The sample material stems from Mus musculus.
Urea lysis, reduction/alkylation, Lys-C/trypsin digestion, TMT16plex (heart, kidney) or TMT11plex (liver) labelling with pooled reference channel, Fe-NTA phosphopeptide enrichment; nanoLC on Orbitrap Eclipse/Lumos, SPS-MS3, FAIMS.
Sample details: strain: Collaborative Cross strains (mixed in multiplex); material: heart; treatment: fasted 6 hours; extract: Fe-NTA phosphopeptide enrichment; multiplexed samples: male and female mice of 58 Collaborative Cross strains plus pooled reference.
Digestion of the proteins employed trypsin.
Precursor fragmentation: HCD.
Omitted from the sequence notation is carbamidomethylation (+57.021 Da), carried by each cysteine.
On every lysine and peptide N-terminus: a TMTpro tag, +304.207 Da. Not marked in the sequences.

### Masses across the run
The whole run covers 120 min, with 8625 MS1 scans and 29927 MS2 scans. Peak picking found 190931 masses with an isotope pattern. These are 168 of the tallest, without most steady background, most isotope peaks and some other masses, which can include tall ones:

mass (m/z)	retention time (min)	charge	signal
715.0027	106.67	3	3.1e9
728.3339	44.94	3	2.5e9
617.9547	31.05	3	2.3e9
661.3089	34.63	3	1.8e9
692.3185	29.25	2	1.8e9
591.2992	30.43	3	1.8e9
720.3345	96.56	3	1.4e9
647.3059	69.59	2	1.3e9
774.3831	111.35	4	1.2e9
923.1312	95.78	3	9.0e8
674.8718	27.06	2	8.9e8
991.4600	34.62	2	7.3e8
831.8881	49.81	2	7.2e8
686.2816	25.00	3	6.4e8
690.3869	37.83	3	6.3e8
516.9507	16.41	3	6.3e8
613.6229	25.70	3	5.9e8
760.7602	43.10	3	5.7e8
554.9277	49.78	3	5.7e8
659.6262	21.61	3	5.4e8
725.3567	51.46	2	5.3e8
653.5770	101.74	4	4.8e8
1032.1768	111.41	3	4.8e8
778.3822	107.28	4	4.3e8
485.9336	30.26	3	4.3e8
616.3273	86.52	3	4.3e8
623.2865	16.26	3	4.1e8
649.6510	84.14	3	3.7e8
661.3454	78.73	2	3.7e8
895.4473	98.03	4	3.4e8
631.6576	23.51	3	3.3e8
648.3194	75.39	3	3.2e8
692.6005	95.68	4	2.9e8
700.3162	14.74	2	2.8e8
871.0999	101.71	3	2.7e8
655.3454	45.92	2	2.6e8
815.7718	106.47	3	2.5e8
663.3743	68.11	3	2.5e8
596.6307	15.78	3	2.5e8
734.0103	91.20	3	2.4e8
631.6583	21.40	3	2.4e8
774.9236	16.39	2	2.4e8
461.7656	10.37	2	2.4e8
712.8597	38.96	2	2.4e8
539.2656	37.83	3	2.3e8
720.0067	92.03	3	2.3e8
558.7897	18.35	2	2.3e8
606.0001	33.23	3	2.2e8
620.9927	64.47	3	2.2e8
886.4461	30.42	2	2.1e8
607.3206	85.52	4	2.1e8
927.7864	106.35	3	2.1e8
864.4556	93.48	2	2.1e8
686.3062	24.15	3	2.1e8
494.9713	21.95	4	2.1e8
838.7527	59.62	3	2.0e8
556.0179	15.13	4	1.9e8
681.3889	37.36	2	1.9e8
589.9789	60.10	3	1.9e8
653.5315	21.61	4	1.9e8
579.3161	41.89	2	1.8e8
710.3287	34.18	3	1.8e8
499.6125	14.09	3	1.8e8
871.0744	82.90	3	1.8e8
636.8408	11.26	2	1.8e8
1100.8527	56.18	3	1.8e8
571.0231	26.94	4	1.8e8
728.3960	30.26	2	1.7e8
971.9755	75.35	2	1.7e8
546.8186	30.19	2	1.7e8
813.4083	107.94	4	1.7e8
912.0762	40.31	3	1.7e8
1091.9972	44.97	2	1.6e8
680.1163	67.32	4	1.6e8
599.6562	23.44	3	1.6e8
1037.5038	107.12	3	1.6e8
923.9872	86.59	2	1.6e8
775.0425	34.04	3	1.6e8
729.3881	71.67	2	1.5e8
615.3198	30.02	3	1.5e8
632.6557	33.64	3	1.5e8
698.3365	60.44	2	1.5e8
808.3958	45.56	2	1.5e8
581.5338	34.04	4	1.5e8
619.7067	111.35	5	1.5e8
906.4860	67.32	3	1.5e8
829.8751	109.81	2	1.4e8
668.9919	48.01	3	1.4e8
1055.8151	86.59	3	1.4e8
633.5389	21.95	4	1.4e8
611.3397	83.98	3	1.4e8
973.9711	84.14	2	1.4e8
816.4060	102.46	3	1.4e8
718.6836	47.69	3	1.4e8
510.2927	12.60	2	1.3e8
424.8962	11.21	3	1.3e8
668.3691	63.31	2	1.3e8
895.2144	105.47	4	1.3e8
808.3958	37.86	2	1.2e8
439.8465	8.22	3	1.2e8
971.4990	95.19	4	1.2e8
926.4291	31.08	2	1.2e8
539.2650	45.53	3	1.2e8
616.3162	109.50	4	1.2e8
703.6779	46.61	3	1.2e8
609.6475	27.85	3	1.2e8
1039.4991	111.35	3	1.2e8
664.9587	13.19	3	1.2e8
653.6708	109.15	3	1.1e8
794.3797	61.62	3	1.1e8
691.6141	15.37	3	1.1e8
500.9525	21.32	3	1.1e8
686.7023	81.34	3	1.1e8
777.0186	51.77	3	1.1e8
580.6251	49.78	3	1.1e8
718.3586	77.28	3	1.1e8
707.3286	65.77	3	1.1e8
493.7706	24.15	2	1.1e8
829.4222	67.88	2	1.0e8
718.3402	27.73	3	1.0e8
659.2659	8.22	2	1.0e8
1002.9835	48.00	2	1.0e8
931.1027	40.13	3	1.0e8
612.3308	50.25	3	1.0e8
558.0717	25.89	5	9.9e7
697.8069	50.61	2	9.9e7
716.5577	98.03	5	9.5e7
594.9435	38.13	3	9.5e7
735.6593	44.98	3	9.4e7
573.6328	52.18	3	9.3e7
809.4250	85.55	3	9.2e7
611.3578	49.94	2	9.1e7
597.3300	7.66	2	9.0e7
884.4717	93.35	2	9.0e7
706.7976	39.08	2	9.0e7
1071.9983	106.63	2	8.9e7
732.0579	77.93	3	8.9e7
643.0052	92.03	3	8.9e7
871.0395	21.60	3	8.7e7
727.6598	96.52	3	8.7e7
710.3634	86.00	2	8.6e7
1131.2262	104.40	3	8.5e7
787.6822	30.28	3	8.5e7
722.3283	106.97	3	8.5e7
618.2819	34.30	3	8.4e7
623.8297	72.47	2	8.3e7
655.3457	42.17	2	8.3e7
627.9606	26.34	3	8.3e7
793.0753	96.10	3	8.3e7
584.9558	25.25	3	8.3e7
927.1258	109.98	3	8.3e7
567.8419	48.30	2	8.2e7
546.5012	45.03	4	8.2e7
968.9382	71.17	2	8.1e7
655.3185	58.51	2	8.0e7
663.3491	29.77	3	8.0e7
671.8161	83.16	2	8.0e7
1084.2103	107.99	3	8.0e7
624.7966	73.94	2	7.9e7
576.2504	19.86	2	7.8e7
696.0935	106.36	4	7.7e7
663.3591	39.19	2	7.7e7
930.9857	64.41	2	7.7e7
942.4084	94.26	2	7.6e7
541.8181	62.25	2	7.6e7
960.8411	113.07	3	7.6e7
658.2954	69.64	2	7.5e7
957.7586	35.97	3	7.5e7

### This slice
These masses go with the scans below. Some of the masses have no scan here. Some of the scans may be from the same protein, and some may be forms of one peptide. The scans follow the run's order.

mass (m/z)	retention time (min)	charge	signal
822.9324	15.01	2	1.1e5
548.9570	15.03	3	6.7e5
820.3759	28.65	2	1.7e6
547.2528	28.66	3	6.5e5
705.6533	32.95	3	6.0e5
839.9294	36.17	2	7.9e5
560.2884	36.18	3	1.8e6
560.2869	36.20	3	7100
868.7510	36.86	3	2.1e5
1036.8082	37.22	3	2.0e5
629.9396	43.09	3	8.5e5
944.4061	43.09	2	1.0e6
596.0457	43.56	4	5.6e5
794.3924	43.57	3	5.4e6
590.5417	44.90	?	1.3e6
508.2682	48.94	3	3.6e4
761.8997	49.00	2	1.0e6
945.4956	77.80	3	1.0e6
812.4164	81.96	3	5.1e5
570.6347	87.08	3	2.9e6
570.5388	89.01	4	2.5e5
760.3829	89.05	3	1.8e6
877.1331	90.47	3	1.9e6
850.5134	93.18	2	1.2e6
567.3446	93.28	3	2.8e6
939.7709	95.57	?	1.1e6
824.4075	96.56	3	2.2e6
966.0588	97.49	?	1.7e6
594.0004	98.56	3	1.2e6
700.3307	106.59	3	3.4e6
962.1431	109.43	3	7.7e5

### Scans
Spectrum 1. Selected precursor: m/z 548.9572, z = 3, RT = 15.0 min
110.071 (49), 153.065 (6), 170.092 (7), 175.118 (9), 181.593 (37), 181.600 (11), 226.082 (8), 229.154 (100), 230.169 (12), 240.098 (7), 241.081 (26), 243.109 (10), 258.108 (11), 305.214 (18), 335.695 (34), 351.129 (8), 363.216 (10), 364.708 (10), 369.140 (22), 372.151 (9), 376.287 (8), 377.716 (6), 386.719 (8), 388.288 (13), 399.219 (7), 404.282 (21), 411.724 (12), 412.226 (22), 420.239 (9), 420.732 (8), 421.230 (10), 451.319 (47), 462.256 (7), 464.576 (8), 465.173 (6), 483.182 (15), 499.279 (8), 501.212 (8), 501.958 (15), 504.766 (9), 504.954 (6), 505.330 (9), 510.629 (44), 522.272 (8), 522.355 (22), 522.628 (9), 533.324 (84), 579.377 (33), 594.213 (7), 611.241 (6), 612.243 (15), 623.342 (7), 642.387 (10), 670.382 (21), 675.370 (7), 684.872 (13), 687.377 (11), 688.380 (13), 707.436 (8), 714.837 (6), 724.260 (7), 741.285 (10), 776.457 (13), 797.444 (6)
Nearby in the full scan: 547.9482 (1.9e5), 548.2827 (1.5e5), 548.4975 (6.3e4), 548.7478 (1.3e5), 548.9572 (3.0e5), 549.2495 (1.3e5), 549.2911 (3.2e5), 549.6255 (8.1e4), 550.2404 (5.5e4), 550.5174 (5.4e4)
Fragment annotation:
110.071: imm(H)
305.214: intact tag
335.695: b3^2
376.287: a1
404.282: b1
420.732: b5-H3PO4^2
451.319: y1
505.330: a2
522.355: y2
533.324: b2
579.377: y3
642.387: a3
670.382: b3
707.436: y4
776.457: y5-H3PO4
Sequences that fit:
#1 VEHTS[Phospho]QGAK, probability 0.90
#2 VEHT[Phospho]SQGAK, probability 0.05
From: Glycogen phosphorylase, muscle form (Pygm, Q9WUB3)

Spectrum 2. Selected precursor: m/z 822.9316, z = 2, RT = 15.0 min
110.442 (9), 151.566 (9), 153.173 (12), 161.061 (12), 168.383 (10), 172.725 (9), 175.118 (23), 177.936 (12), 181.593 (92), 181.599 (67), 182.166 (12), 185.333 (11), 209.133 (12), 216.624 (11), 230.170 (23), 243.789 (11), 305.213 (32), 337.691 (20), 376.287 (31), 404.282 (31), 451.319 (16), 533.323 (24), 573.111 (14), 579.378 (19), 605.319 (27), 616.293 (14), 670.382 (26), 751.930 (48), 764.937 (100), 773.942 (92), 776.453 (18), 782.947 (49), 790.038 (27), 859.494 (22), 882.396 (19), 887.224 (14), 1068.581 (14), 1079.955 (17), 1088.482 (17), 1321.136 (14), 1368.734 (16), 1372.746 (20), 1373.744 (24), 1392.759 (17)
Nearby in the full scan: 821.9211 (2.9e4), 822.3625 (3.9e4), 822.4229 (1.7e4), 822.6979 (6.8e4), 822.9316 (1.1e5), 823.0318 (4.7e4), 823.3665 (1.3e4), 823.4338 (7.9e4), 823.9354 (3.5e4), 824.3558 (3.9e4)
The same neutral mass as scan 1, at another charge and at about the same time. The peaks in common include scan 1's b1, b2, b3, y1 and y3.
Fragment annotation:
305.213: intact tag
376.287: a1
404.282: b1
451.319: y1
533.323: b2
579.378: y3
670.382: b3
773.942: parent-H3PO4^2
776.453: y5-H3PO4
Sequences that fit:
#1 VEHTS[Phospho]QGAK, probability 0.90
#2 VEHT[Phospho]SQGAK, probability 0.05
From: Glycogen phosphorylase, muscle form (Pygm, Q9WUB3)

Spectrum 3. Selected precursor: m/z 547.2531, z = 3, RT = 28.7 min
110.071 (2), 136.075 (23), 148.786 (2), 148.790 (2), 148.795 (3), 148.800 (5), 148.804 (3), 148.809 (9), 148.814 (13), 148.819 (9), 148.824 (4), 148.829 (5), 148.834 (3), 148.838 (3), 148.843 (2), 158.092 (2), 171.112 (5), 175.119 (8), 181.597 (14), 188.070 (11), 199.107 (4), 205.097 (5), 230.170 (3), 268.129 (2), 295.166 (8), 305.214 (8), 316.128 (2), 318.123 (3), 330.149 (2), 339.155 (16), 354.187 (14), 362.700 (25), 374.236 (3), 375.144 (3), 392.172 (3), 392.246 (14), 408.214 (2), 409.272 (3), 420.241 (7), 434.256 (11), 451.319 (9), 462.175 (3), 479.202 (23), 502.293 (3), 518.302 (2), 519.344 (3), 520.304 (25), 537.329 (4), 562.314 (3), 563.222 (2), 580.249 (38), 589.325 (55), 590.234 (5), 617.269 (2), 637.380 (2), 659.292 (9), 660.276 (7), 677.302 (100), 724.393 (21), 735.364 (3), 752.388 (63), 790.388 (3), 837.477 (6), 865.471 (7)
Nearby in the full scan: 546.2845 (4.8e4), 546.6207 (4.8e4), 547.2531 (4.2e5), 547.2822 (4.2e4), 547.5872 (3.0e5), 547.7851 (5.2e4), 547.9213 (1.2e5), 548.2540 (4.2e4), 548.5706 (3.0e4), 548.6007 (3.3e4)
Fragment annotation:
136.075: imm(Y)
158.092: y1-NH3
171.112: internal PT-CO
175.119: y1
199.107: internal PT
305.214: intact tag
318.123: y2-NH3
330.149: y6-H2O^2
339.155: y6^2
375.144: y3-NH3
392.172: y3
392.246: b1
462.175: y4-NH3
479.202: y4
502.293: b2-H2O
520.304: b2
563.222: y5-NH3
580.249: y5
589.325: b3-H3PO4
659.292: y6-H2O
660.276: y6-NH3
677.302: y6
752.388: b4-H3PO4
790.388: y7
865.471: b5-H3PO4
Sequences that fit:
#1 SQS[Phospho]YIPTSGCR, probability 0.99
From: Pleckstrin homology domain-containing family A member 2 (Plekha2, Q9ERS5)

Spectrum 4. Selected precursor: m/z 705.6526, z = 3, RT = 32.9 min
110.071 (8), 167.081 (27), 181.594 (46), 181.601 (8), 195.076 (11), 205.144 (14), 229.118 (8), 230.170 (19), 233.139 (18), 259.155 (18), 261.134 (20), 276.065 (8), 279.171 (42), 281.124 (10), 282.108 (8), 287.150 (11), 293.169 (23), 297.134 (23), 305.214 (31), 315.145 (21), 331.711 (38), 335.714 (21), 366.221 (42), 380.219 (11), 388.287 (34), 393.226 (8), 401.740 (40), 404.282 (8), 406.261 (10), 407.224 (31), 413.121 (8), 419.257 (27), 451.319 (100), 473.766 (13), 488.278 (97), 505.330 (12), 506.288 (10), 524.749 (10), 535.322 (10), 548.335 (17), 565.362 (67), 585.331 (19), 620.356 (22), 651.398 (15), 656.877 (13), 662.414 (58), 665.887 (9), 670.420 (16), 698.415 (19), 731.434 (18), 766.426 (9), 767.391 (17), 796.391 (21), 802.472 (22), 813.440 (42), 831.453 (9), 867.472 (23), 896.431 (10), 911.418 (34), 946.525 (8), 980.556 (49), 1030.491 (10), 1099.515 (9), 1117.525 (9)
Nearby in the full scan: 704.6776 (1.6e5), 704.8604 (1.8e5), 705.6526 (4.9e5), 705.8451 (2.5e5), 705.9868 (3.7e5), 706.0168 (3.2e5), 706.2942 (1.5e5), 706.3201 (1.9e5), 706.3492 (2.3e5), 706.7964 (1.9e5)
Fragment annotation:
229.118: internal LD
276.065: internal DC
305.214: intact tag
331.711: y3^2
366.221: y4-H3PO4^2
401.740: y5-H3PO4^2
419.257: b1
451.319: y1
473.766: y7-H3PO4^2
488.278: b2-H3PO4
548.335: y2-NH3
565.362: y2
585.331: b3-H3PO4
662.414: y3
698.415: b4-H3PO4
731.434: y4-H3PO4
796.391: b4
802.472: y5-H3PO4
813.440: b5-H3PO4
911.418: b5
946.525: y7-H3PO4
1030.491: b7-H3PO4
1117.525: b8-H3PO4
Sequences that fit:
#1 NS[Phospho]PLDCGSAS[Phospho]PNK, probability 0.99
From: Ankyrin repeat domain-containing protein 17 (Ankrd17, Q99NH0)

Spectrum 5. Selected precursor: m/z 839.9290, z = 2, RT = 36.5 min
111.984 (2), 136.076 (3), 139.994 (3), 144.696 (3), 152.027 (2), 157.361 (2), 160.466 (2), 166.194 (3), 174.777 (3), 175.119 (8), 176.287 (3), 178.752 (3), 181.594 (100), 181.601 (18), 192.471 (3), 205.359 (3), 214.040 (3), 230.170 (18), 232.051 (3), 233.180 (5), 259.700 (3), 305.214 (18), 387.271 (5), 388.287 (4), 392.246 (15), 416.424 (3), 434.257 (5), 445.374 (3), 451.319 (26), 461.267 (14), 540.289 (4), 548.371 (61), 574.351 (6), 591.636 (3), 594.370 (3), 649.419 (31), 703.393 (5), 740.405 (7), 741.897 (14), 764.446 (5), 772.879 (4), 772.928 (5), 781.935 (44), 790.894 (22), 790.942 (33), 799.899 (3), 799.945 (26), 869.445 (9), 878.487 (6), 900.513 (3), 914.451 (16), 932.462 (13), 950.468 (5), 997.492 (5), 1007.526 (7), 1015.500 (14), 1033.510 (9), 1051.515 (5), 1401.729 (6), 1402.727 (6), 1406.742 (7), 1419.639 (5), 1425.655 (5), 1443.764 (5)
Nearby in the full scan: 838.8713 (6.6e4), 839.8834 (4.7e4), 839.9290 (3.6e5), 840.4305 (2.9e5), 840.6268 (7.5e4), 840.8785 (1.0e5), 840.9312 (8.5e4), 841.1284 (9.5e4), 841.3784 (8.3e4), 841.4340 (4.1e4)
Fragment annotation:
305.214: intact tag
392.246: b1
451.319: y1
461.267: b2-H3PO4
548.371: y2
574.351: b3-H3PO4
649.419: y3
703.393: b4-H3PO4
764.446: y4
790.942: parent-H3PO4^2
878.487: y5
932.462: b6-H3PO4
1007.526: y6
1033.510: b7-H3PO4
Sequences that fit:
#1 SS[Phospho]LENDTPK, probability 0.98
From: Raftlin (Rftn1, Q6A0D4)

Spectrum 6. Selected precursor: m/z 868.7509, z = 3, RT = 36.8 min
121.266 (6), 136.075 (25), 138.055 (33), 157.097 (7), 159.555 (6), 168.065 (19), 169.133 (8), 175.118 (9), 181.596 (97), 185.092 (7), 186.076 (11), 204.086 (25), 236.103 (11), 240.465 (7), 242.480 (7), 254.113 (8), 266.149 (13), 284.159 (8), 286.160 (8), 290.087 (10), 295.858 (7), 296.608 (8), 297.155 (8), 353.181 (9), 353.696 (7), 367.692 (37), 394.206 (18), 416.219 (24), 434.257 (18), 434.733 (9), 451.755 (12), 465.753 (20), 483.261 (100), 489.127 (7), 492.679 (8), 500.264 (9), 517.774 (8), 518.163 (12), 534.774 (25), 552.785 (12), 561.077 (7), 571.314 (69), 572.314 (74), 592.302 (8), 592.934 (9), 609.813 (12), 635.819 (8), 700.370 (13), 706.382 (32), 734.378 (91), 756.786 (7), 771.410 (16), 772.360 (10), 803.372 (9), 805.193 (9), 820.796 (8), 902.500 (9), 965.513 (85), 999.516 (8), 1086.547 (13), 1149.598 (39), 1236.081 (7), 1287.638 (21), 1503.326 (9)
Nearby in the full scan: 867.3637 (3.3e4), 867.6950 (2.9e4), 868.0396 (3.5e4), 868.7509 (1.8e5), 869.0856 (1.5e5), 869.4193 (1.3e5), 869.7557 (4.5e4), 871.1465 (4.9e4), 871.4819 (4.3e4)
Fragment annotation:
136.075: imm(Y)
157.097: internal GV
175.118: y1
185.092: internal SP
266.149: internal PPA
284.159: internal PVS
286.160: b2^2
297.155: internal PAQ
353.181: internal SPPA
367.692: b3^2
394.206: internal PPAQ
416.219: b4^2
434.257: b1
434.733: y9^2
465.753: b5^2
483.261: y10^2
500.264: b6-H2O^2
517.774: y11-H2O^2
552.785: b7^2
571.314: b2
572.314: y6
592.302: b8-H2O^2
609.813: y13-H3PO4^2
635.819: b9-H2O^2
700.370: y7
706.382: a3
734.378: b3
771.410: y8
965.513: y10
999.516: b6-H2O
1086.547: b7-H2O
1149.598: y12
Sequences that fit:
#1 EHYPVSSPSS[Phospho]PSPPAQPGGVSR, probability 0.45
#2 EHYPVS[Phospho]SPSSPSPPAQPGGVSR, probability 0.25
#3 EHYPVSSPS[Phospho]SPSPPAQPGGVSR, probability 0.15
#4 EHYPVSS[Phospho]PSSPSPPAQPGGVSR, probability 0.10
From: Ankyrin repeat domain-containing protein 17 (Ankrd17, Q99NH0)

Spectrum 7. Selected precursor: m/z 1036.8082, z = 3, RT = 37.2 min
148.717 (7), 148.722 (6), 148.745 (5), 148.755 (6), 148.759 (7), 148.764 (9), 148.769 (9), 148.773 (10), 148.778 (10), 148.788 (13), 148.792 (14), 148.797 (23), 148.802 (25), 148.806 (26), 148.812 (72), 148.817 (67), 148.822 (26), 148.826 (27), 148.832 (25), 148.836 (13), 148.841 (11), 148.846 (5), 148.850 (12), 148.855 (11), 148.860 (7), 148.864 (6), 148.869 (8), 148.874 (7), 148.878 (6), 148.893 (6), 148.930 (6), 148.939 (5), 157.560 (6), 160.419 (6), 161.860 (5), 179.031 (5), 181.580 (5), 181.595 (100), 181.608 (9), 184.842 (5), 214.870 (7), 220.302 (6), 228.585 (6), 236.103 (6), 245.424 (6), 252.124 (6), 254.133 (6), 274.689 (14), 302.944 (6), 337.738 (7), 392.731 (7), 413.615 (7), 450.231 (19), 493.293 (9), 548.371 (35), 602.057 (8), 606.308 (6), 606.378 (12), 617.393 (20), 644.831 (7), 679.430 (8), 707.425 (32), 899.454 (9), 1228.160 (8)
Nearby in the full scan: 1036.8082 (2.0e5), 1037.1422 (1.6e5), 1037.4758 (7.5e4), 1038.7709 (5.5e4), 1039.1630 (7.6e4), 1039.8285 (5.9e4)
Fragment annotation:
274.689: y2^2
450.231: y5^2
493.293: b2
548.371: y2
606.378: b3
617.393: y3-H3PO4
679.430: a4
707.425: b4
899.454: y5
Sequences that fit:
#1 TSLTPSSQDDSNQEDDGQPSS[Phospho]PK, probability 0.90
From: Ribosomal protein S6 kinase delta-1 (Rps6kc1, Q8BLK9)

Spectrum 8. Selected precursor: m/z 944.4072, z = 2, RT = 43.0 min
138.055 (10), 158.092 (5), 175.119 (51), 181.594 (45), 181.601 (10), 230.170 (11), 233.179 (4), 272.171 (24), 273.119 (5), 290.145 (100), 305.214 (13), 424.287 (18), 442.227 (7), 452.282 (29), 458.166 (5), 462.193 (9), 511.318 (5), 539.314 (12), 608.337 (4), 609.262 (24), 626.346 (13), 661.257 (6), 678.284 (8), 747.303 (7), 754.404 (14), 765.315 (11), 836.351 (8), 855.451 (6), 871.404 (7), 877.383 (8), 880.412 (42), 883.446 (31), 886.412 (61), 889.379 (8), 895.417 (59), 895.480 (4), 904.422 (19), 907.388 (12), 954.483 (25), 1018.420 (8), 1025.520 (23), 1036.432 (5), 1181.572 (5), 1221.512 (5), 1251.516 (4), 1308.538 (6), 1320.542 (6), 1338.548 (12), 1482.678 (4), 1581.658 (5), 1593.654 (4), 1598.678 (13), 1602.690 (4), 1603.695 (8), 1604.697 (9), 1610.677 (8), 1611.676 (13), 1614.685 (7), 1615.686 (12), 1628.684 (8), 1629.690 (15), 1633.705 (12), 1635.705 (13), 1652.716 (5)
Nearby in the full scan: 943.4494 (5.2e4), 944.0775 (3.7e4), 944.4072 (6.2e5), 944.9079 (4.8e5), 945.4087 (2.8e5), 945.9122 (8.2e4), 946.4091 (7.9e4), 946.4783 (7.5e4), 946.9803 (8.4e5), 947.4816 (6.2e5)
Fragment annotation:
158.092: y1-NH3
175.119: y1
273.119: y2-NH3
290.145: y2
305.214: intact tag
424.287: a1
452.282: b1
462.193: y4
511.318: a2
539.314: b2
608.337: b3-H2O
609.262: y5
626.346: b3
678.284: y6-H3PO4
754.404: b4
765.315: y7-H3PO4
836.351: y8-H3PO4
855.451: a5
883.446: b5
895.417: parent-H3PO4^2
907.388: y9-H3PO4
954.483: b6
1025.520: b7
1036.432: y10-H3PO4
1181.572: b9-H3PO4
1251.516: y12-H3PO4
1338.548: y13-H3PO4
1598.678: b12
Sequences that fit:
#1 FSSQEAASS[Phospho]FGDDR, probability 0.95
From: Propionyl-CoA carboxylase alpha chain, mitochondrial (Pcca, Q91ZA3)

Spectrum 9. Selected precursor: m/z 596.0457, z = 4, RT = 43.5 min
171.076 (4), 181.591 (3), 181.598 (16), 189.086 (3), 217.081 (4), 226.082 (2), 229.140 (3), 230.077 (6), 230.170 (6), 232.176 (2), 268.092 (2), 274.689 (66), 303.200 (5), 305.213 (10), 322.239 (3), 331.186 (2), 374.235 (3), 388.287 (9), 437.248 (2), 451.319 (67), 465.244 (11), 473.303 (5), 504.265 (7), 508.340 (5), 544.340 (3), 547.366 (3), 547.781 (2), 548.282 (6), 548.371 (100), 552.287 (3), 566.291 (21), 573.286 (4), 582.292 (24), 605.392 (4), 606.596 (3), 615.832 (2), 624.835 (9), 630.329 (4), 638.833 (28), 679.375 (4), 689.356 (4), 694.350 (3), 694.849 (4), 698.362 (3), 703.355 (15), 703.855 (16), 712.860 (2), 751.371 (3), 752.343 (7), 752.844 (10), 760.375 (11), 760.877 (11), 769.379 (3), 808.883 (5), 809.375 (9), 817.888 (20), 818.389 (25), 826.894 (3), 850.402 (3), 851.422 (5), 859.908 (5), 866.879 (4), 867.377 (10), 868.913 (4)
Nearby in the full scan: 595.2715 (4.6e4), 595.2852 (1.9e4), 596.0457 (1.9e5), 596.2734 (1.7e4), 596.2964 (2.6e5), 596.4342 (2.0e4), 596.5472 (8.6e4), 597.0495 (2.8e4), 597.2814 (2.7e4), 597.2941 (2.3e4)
Fragment annotation:
189.086: internal DT-CO
217.081: internal DT
230.077: internal ND
274.689: y2^2
305.213: intact tag
437.248: a1
451.319: y1
465.244: b1
504.265: b6^2
547.781: b7^2
548.282: b2-H2O
548.371: y2
566.291: b2
582.292: b8-H3PO4^2
638.833: b9-H3PO4^2
679.375: b3
703.355: b10-H3PO4^2
703.855: b10-H3PO4^2 M+1
752.343: b10^2
752.844: b10^2 M+1
760.375: b11-H3PO4^2
760.877: b11-H3PO4^2 M+1
817.888: b12-H3PO4^2
818.389: b12-H3PO4^2 M+1
851.422: b5
866.879: b12^2
Sequences that fit:
#1 CTLGDRSS[Phospho]LENDTPK, probability 0.85
#2 CTLGDRS[Phospho]SLENDTPK, probability 0.15
From: Raftlin (Rftn1, Q6A0D4)

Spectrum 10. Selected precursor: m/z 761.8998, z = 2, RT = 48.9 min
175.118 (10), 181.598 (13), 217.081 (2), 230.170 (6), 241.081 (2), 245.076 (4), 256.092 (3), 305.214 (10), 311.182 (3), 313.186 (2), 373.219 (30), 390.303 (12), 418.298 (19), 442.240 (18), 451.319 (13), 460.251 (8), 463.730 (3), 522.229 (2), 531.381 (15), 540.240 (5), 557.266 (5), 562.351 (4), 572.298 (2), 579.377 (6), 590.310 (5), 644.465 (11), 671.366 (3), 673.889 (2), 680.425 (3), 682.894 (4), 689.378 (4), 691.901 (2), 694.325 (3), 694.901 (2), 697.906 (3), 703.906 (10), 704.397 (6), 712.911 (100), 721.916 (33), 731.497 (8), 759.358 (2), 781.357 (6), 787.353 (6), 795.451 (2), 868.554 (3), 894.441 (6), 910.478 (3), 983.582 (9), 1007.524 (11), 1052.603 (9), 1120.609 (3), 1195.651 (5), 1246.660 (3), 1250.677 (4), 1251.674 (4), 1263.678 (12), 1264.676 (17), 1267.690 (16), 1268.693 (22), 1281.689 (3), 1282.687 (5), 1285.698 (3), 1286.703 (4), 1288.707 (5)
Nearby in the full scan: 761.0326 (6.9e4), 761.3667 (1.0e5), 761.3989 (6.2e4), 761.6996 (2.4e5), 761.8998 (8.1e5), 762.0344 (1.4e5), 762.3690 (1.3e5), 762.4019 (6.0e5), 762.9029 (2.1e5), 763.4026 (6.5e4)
Fragment annotation:
175.118: y1
305.214: intact tag
373.219: y3
390.303: a1
418.298: b1
442.240: y4-H3PO4
531.381: b2
557.266: y5-H3PO4
644.465: b3
694.325: y6-H3PO4
712.911: parent-H3PO4^2
731.497: b4
781.357: y7-H3PO4
868.554: b5
894.441: y8-H3PO4
983.582: b6
1007.524: y9-H3PO4
1052.603: b7-H3PO4
Sequences that fit:
#1 ILLSHDS[Phospho]PTR, probability 0.99
From: Actin-binding Rho-activating protein (Abra, Q8BUZ1)

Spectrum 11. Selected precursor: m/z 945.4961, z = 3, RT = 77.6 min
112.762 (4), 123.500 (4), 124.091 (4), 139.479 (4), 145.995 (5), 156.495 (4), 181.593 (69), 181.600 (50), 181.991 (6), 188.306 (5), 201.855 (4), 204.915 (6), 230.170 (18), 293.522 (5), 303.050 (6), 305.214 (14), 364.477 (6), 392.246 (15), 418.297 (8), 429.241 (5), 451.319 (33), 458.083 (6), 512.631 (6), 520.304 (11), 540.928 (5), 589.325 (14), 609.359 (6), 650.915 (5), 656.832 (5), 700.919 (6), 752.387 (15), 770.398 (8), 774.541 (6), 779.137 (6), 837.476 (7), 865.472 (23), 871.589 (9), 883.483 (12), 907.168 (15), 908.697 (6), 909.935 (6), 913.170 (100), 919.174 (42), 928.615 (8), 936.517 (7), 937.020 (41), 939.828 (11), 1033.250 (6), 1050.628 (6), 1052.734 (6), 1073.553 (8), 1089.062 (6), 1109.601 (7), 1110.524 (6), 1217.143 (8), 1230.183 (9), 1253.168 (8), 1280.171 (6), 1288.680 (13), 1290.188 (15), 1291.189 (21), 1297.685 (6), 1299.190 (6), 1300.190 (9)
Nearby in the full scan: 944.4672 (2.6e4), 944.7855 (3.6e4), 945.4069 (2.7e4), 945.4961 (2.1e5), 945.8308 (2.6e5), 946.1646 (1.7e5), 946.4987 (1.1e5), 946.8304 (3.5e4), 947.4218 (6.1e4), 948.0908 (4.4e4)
Against scan 3, this peptide measures about 1194.73 Da heavier. Recurring here: scan 3's b1 and b2. Moved by the same mass, divided by the ion's charge: that scan's y6^2 to 936.517 (y15^2 here).
Fragment annotation:
305.214: intact tag
392.246: b1
451.319: y1
520.304: b2
589.325: b3-H3PO4
752.387: b4-H3PO4
774.541: y4
837.476: y13^2
865.472: b5-H3PO4
871.589: y5
928.615: y6
936.517: y15^2
939.828: parent-NH3^3
Sequences that fit:
#1 SQS[Phospho]YIPTSGCRPSTGPPLIK, probability 0.70
#2 SQSYIPT[Phospho]SGCRPSTGPPLIK, probability 0.15
#3 SQSYIPTS[Phospho]GCRPSTGPPLIK, probability 0.05
From: Pleckstrin homology domain-containing family A member 2 (Plekha2, Q9ERS5)

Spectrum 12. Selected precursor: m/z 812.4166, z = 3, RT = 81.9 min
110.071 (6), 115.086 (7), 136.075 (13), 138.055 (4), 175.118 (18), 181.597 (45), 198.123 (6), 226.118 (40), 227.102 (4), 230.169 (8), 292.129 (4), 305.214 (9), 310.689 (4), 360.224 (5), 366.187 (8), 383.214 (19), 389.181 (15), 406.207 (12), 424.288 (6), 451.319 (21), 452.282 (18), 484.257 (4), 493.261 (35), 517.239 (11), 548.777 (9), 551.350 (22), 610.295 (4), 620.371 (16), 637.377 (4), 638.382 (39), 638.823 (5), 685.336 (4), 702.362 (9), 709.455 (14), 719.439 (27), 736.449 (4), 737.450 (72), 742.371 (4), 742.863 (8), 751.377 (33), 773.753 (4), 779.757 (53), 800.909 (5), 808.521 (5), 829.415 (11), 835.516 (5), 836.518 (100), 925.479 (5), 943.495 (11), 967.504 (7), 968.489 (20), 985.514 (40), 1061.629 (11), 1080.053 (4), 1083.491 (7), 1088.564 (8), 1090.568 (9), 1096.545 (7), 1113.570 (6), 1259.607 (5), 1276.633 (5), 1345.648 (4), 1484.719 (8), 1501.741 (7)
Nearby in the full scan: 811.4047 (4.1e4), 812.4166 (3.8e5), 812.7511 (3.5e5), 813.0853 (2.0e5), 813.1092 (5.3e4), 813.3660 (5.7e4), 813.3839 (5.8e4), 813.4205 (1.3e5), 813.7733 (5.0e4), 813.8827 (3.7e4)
Fragment annotation:
136.075: imm(Y)
175.118: y1
198.123: internal PQ-CO
226.118: internal PQ
292.129: internal QY
305.214: intact tag
389.181: internal PQY
424.288: a1
452.282: b1
493.261: y10-H3PO4^2
517.239: internal PQYQ
551.350: b2
620.371: b3-H2O
638.382: b3
638.823: y12-H3PO4^2
702.362: y7-H3PO4
709.455: a4
719.439: b4-H2O
737.450: b4
751.377: y14-H3PO4^2
779.757: parent-H3PO4^3
800.909: y15-H3PO4^2
808.521: a5
836.518: b5
943.495: y18-H3PO4^2
985.514: y10-H3PO4
1061.629: b7
1083.491: y10
1113.570: y11-H3PO4
1276.633: y12-H3PO4
1501.741: y14-H3PO4
Sequences that fit:
#1 FVSVVPQYQPSVSSAGS[Phospho]RR, probability 0.45
#2 FVSVVPQYQPSVSS[Phospho]AGSRR, probability 0.30
#3 FVSVVPQYQPSVS[Phospho]SAGSRR, probability 0.20
From: Raftlin (Rftn1, Q6A0D4)

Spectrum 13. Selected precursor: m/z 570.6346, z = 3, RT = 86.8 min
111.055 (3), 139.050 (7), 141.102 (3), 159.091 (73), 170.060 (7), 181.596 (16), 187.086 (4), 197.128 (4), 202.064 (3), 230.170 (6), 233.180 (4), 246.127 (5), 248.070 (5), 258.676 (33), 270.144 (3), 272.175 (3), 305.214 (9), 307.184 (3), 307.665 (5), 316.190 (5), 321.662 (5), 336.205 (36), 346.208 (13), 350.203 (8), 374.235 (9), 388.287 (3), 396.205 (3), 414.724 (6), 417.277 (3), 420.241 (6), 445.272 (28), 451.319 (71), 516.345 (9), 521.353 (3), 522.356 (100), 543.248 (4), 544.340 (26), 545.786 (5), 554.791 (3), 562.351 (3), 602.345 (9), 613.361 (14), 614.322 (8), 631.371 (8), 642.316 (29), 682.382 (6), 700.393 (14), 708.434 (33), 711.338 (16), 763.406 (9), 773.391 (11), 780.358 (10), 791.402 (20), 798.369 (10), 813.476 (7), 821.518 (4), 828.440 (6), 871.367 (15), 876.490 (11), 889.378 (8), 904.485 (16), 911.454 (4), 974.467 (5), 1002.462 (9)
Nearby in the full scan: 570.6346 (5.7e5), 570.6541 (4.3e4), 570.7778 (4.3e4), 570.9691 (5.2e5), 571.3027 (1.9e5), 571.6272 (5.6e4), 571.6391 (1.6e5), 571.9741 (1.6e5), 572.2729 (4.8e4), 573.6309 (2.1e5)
Fragment annotation:
159.091: imm(W)
248.070: internal SC
305.214: intact tag
346.208: y3-NH3^2
445.272: b2-H3PO4
451.319: y1
522.356: y2
543.248: b2
544.340: b3-H3PO4
614.322: a3
631.371: b4-H3PO4
642.316: b3
708.434: y3
711.338: b4-H2O
791.402: b5-H3PO4
821.518: y4
871.367: b5-H2O
889.378: b5
904.485: b6-H3PO4
974.467: a6
1002.462: b6
Sequences that fit:
#1 S[Phospho]AVSCLWAK, probability 0.99
From: Hemoglobin subunit beta-2 (Hbb-b2, P02089) (or a close relative)

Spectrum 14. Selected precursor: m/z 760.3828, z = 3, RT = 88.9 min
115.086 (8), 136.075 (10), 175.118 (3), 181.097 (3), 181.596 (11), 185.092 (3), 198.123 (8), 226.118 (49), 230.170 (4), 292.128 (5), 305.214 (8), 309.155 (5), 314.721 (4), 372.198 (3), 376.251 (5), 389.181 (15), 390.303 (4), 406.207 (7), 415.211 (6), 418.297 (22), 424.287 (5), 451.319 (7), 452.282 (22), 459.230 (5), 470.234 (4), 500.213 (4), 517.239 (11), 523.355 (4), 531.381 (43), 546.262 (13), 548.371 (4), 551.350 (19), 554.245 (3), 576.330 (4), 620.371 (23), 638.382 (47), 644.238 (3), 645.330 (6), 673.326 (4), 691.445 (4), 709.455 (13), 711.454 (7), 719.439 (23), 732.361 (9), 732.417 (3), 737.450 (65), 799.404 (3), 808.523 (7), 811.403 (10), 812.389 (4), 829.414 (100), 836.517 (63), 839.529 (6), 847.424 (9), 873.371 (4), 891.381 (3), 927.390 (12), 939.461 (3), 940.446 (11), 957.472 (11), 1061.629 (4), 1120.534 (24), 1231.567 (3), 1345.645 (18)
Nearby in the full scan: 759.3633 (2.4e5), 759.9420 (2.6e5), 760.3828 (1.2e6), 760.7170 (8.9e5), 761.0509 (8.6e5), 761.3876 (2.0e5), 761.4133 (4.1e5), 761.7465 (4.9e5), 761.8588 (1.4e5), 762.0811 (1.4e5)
Fragment annotation:
136.075: imm(Y)
175.118: y1
185.092: internal PS
198.123: internal PQ-CO
226.118: internal PQ
292.128: internal QY
305.214: intact tag
372.198: y4-H3PO4
389.181: internal PQY
415.211: y9-H3PO4^2
424.287: a1
452.282: b1
459.230: y5-H3PO4
517.239: internal PQYQ
523.355: a2
546.262: y6-H3PO4
551.350: b2
620.371: b3-H2O
638.382: b3
644.238: y6
645.330: y7-H3PO4
673.326: y13-H3PO4^2
709.455: a4
719.439: b4-H2O
732.361: y8-H3PO4
737.450: b4
808.523: a5
829.414: y9-H3PO4
836.517: b5
927.390: y9
957.472: y10-H3PO4
1061.629: b7
1120.534: y11-H3PO4
1345.645: y13-H3PO4
Sequences that fit:
#1 FVSVVPQYQPSVSSAGS[Phospho]R, probability 0.70
#2 FVSVVPQYQPSVSS[Phospho]AGSR, probability 0.25
From: Raftlin (Rftn1, Q6A0D4)

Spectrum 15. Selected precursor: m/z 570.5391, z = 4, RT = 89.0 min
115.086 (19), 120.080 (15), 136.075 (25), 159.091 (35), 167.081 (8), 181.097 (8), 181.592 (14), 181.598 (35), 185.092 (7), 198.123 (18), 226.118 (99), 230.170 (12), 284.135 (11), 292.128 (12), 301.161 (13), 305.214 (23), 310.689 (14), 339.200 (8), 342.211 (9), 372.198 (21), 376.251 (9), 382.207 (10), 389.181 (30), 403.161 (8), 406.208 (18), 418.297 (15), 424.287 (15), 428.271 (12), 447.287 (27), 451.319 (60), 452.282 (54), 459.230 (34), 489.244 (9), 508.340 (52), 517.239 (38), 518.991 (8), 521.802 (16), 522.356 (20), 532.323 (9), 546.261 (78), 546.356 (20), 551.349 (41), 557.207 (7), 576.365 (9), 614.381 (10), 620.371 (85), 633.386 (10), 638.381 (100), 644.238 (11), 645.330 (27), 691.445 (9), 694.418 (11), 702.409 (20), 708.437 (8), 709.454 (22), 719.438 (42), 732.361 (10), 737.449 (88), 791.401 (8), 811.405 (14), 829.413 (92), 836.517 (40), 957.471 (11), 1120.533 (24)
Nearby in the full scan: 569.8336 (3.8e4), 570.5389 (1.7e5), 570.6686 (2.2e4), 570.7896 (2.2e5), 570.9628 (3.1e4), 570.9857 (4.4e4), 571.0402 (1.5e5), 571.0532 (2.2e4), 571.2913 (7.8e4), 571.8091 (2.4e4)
Fragment annotation:
120.080: imm(F)
136.075: imm(Y)
167.081: internal PS-H2O
185.092: internal PS
198.123: internal PQ-CO
226.118: internal PQ
292.128: internal QY
301.161: y3-H3PO4
305.214: intact tag
372.198: y4-H3PO4
389.181: internal PQY
424.287: a1
452.282: b1
459.230: y5-H3PO4
517.239: internal PQYQ
546.261: y6-H3PO4
551.349: b2
557.207: y5
620.371: b3-H2O
638.381: b3
644.238: y6
645.330: y7-H3PO4
709.454: a4
719.438: b4-H2O
732.361: y8-H3PO4
737.449: b4
829.413: y9-H3PO4
836.517: b5
957.471: y10-H3PO4
1120.533: y11-H3PO4
Sequences that fit:
#1 FVSVVPQYQPSVSSAGS[Phospho]R, probability 0.99
From: Raftlin (Rftn1, Q6A0D4)

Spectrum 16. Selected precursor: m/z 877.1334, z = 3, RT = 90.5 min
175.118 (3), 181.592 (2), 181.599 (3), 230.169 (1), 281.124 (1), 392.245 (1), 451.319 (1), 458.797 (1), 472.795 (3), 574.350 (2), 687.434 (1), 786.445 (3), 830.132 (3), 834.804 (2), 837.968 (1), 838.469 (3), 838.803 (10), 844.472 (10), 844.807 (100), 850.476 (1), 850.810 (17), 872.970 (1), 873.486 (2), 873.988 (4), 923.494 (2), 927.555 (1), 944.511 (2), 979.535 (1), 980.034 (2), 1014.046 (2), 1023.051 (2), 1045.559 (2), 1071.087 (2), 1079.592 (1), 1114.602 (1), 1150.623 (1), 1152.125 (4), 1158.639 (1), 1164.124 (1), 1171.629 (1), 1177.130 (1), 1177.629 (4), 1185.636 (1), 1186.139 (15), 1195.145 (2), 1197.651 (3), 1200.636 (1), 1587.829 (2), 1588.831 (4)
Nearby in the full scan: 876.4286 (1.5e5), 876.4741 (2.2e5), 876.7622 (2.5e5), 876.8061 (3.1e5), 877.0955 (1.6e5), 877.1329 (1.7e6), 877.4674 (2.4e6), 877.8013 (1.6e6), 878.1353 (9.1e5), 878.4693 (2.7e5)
Fragment annotation:
175.118: y1
392.245: b1
472.795: b6-H3PO4^2
574.350: b3-H3PO4
687.434: b4-H3PO4
786.445: y7
837.968: b14-H3PO4^2
838.469: b14-H3PO4^2 M+1
844.472: parent-H3PO4^3
873.486: b15-H3PO4^2
873.988: b15-H3PO4^2 M+1
944.511: y9
979.535: y19^2
980.034: y19^2 M+1
1014.046: y20-H3PO4^2
1045.559: y10
1158.639: y11
1587.829: y16
Sequences that fit:
#1 SIS[Phospho]LTRPGSSTLTSAPNSILSR, probability 0.80
#2 S[Phospho]ISLTRPGSSTLTSAPNSILSR, probability 0.15
From: Pleckstrin homology domain-containing family A member 2 (Plekha2, Q9ERS5)

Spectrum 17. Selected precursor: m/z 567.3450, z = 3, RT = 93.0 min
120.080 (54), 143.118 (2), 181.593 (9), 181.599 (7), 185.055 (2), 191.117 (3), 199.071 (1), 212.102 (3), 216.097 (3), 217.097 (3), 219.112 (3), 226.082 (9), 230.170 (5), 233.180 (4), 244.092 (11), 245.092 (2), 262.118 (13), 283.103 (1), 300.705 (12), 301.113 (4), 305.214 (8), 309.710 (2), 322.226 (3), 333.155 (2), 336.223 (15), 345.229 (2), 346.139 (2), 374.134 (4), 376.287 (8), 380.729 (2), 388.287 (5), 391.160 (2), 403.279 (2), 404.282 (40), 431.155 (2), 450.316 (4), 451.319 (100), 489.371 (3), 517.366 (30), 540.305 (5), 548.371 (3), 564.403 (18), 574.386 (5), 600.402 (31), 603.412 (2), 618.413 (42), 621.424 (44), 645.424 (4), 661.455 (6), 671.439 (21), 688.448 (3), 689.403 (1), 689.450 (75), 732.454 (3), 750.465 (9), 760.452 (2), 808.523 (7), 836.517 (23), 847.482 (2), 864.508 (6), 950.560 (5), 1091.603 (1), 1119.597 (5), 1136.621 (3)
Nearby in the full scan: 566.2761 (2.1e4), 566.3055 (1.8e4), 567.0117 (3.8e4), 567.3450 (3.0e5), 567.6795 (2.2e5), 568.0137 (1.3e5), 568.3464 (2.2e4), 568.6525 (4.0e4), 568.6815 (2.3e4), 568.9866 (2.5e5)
Fragment annotation:
120.080: imm(F)
191.117: internal AF-CO
216.097: internal NE-CO
219.112: internal AF
226.082: internal NE-H2O
244.092: internal NE
262.118: internal FN
283.103: internal NEG-H2O
301.113: internal NEG
305.214: intact tag
333.155: internal AFN
376.287: a1
391.160: internal FNE
404.282: b1
451.319: y1
489.371: a2
517.366: b2
564.403: y2
600.402: b3-H2O
603.412: y3-H2O
618.413: b3
621.424: y3
661.455: a4
671.439: b4-H2O
689.450: b4
732.454: y4-H2O
750.465: y4
808.523: a5
836.517: b5
847.482: y5-NH3
864.508: y5
950.560: b6
1119.597: b8-NH3
1136.621: b8
Sequences that fit:
#1 VITAFNEGLK, probability 0.99
From: Hemoglobin subunit beta-2 (Hbb-b2, P02089) (or a close relative)

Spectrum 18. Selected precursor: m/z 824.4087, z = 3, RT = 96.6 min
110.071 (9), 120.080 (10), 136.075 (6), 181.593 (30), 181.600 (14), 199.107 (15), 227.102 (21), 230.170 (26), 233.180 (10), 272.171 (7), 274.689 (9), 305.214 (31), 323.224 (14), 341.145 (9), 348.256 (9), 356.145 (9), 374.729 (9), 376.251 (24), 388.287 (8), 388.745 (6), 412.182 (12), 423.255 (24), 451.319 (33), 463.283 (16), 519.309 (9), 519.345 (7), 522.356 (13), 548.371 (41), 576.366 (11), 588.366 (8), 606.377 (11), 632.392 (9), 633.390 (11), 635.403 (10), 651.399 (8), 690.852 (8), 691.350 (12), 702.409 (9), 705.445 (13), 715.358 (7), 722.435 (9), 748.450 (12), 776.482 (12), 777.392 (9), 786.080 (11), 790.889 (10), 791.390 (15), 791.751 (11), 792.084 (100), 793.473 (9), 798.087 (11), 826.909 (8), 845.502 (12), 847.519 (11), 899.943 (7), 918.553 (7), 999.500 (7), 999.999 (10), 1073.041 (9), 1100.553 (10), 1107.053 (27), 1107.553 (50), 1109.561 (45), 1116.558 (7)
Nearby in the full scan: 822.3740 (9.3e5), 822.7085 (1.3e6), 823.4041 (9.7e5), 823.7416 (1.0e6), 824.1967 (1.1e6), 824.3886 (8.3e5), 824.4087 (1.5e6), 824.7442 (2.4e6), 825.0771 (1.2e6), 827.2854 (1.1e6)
Fragment annotation: none
Sequences that fit: no peptide assigned

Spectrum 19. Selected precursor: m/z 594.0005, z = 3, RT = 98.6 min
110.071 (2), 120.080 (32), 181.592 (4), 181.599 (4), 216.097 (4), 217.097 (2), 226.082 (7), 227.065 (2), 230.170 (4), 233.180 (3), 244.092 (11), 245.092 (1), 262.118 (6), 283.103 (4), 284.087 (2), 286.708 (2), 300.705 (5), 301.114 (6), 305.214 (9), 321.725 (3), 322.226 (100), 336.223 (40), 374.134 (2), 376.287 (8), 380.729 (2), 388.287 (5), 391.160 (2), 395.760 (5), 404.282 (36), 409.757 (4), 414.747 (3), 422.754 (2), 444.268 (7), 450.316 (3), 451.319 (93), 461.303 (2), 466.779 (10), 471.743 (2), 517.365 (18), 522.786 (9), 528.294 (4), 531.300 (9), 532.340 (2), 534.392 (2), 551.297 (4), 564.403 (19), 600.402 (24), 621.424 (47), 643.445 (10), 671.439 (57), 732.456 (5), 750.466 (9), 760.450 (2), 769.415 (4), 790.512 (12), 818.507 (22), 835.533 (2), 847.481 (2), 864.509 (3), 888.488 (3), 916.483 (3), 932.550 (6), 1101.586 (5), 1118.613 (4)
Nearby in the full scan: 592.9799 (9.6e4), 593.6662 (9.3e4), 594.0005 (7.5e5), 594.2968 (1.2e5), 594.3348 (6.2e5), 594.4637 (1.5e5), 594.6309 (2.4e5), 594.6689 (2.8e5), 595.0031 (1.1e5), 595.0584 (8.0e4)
Relative to scan 17, the neutral mass is about 79.97 Da heavier. The peaks in common include scan 17's b1, b2, y1, y2, y3, y4 and y5. Moved by the same mass: scan 17's b4 to 769.415, b5 to 916.483.
Fragment annotation:
120.080: imm(F)
216.097: internal NE-CO
226.082: internal NE-H2O
244.092: internal NE
262.118: internal FN
283.103: internal NEG-H2O
301.114: internal NEG
305.214: intact tag
376.287: a1
391.160: internal FNE
404.282: b1
451.319: y1
517.365: b2
564.403: y2
600.402: b3-H3PO4
621.424: y3
671.439: b4-H3PO4
732.456: y4-H2O
750.466: y4
769.415: b4
818.507: b5-H3PO4
847.481: y5-NH3
864.509: y5
888.488: a5
916.483: b5
932.550: b6-H3PO4
1118.613: b8-H3PO4
Sequences that fit:
#1 VIT[Phospho]AFNEGLK, probability 0.99
From: Hemoglobin subunit beta-2 (Hbb-b2, P02089) (or a close relative)

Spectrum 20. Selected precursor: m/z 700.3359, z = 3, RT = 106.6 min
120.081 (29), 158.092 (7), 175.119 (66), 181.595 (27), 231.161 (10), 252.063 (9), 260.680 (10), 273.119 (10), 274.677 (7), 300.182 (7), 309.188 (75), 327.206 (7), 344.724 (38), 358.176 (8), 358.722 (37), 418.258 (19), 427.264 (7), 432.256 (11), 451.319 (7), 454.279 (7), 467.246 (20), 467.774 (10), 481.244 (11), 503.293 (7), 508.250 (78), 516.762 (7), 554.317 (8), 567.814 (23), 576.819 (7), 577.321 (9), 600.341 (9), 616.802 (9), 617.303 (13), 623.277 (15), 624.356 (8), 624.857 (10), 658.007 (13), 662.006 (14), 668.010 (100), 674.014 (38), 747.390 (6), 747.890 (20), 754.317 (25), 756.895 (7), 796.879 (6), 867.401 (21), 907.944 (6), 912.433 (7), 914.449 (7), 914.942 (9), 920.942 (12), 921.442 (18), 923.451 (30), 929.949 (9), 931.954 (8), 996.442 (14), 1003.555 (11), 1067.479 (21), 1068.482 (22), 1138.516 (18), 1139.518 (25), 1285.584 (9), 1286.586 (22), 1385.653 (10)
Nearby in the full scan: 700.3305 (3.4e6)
Fragment annotation:
120.081: imm(F)
158.092: y1-NH3
175.119: y1
231.161: b1^2
273.119: y2-NH3
274.677: b2^2
309.188: b3-H3PO4^2
358.176: b3^2
358.722: b4-H3PO4^2
432.256: b5-H3PO4^2
467.774: b6-H3PO4^2
481.244: b5^2
503.293: b7-H3PO4^2
508.250: y4
516.762: b6^2
567.814: b8-H3PO4^2
616.802: b8^2
617.303: b8^2 M+1
623.277: y5
624.356: b9-H3PO4^2
624.857: b9-H3PO4^2 M+1
747.390: b11-H3PO4^2
754.317: y6
867.401: y7
996.442: y8
1067.479: y9
1068.482: y9 M+1
1138.516: y10
1139.518: y10 M+1
1285.584: y11
Sequences that fit:
#1 RSS[Phospho]VFAAEIMDAFDR, probability 0.95
From: Bcl-2-related ovarian killer protein (Bok, O35425)

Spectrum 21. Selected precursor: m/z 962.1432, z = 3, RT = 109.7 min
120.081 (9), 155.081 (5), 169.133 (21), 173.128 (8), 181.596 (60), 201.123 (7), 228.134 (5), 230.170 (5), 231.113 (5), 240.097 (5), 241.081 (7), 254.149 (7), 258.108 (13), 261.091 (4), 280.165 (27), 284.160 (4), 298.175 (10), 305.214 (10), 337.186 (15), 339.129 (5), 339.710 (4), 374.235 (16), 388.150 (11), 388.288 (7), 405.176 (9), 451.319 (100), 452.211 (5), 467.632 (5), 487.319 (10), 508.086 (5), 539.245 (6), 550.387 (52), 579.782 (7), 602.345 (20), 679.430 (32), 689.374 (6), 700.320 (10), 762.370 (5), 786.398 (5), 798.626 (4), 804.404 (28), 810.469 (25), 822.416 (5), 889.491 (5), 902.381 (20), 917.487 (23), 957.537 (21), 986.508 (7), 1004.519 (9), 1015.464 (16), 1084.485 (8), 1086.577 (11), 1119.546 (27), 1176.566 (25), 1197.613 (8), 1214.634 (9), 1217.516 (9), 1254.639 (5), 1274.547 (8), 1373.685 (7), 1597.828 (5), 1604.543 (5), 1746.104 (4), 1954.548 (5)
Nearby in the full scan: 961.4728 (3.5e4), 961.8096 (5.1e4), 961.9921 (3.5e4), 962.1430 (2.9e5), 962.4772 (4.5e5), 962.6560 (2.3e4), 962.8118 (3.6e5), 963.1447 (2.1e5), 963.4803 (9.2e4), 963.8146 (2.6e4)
Fragment annotation:
120.081: imm(F)
155.081: internal GP
173.128: internal LS-CO
201.123: internal LS
228.134: internal VQ
240.097: internal QE-H2O
254.149: internal GPV
258.108: internal QE
261.091: internal ME
280.165: internal PVT-H2O
298.175: internal PVT
305.214: intact tag
405.176: internal QEF
451.319: y1
487.319: b2-H3PO4
550.387: y2
602.345: b3-H3PO4
679.430: y3
689.374: b4-H3PO4
700.320: b3
804.404: b5-H3PO4
810.469: y4
902.381: b5
917.487: b6-H3PO4
957.537: y5
1004.519: b7-H3PO4
1015.464: b6
1084.485: b7-H2O
1086.577: y6
1119.546: b8-H3PO4
1176.566: b9-H3PO4
1197.613: y7-NH3
1214.634: y7
1217.516: b8
1274.547: b9
Sequences that fit:
#1 S[Phospho]LDSDLSDGPVTVQEFMEVK, probability 0.99
From: GIT ArfGAP 2 (Git2, E9PVA6)

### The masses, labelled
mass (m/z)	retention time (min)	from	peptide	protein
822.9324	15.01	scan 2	VEHTS[Phospho]QGAK (site uncertain)	Pygm
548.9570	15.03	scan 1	VEHTS[Phospho]QGAK (site uncertain)	Pygm
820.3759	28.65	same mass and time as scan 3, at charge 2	SQS[Phospho]YIPTSGCR	Plekha2
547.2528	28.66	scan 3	SQS[Phospho]YIPTSGCR	Plekha2
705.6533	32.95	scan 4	NS[Phospho]PLDCGSAS[Phospho]PNK	Ankrd17
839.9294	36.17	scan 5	SS[Phospho]LENDTPK	Rftn1
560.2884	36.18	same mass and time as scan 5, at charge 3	SS[Phospho]LENDTPK	Rftn1
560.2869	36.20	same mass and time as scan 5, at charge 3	SS[Phospho]LENDTPK	Rftn1
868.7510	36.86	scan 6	EHYPVSSPSS[Phospho]PSPPAQPGGVSR (site uncertain)	Ankrd17
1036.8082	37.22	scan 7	TSLTPSSQDDSNQEDDGQPSS[Phospho]PK	Rps6kc1
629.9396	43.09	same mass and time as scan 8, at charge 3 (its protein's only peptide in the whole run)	FSSQEAASS[Phospho]FGDDR	Pcca (rests on one peptide)
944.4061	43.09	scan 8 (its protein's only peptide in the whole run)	FSSQEAASS[Phospho]FGDDR	Pcca (rests on one peptide)
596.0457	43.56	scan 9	CTLGDRSS[Phospho]LENDTPK (site uncertain)	Rftn1
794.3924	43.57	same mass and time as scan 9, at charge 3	CTLGDRSS[Phospho]LENDTPK (site uncertain)	Rftn1
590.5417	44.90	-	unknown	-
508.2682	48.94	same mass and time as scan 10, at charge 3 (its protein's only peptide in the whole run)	ILLSHDS[Phospho]PTR	Abra (rests on one peptide)
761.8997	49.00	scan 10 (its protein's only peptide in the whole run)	ILLSHDS[Phospho]PTR	Abra (rests on one peptide)
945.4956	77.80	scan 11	SQS[Phospho]YIPTSGCRPSTGPPLIK (site uncertain)	Plekha2
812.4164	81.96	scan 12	FVSVVPQYQPSVSSAGS[Phospho]RR (site uncertain)	Rftn1
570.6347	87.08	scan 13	S[Phospho]AVSCLWAK	Hbb-b2 (or a close relative)
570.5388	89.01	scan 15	FVSVVPQYQPSVSSAGS[Phospho]R	Rftn1
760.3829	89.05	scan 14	FVSVVPQYQPSVSSAGS[Phospho]R (site uncertain)	Rftn1
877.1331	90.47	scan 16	SIS[Phospho]LTRPGSSTLTSAPNSILSR (site uncertain)	Plekha2
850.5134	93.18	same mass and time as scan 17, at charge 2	VITAFNEGLK	Hbb-b2 (or a close relative)
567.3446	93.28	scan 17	VITAFNEGLK	Hbb-b2 (or a close relative)
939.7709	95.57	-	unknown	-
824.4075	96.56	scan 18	unknown	-
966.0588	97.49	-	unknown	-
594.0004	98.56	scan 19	VIT[Phospho]AFNEGLK	Hbb-b2 (or a close relative)
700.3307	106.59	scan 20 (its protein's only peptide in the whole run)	RSS[Phospho]VFAAEIMDAFDR	Bok (rests on one peptide)
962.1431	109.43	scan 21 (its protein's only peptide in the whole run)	S[Phospho]LDSDLSDGPVTVQEFMEVK	Git2 (rests on one peptide)

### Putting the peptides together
- Scans 3, 11 and 16: 3 peptides of Pleckstrin homology domain-containing family A member 2 (Plekha2, Q9ERS5). These scans cover residues 182-201 and 312-333 of its 425 residues.
- Scans 4 and 6: 2 peptides of Ankyrin repeat domain-containing protein 17 (Ankrd17, Q99NH0). These scans cover residues 2032-2066 of its 2603 residues.
- Scans 5, 9, 12, 14 and 15: 4 peptides of Raftlin (Rftn1, Q6A0D4). These scans cover residues 158-176 and 192-206 of its 554 residues.
- Scans 13, 17 and 19: 2 peptides of Hemoglobin subunit beta-2 (Hbb-b2, P02089). These scans cover residues 10-18 and 68-77 of its 147 residues.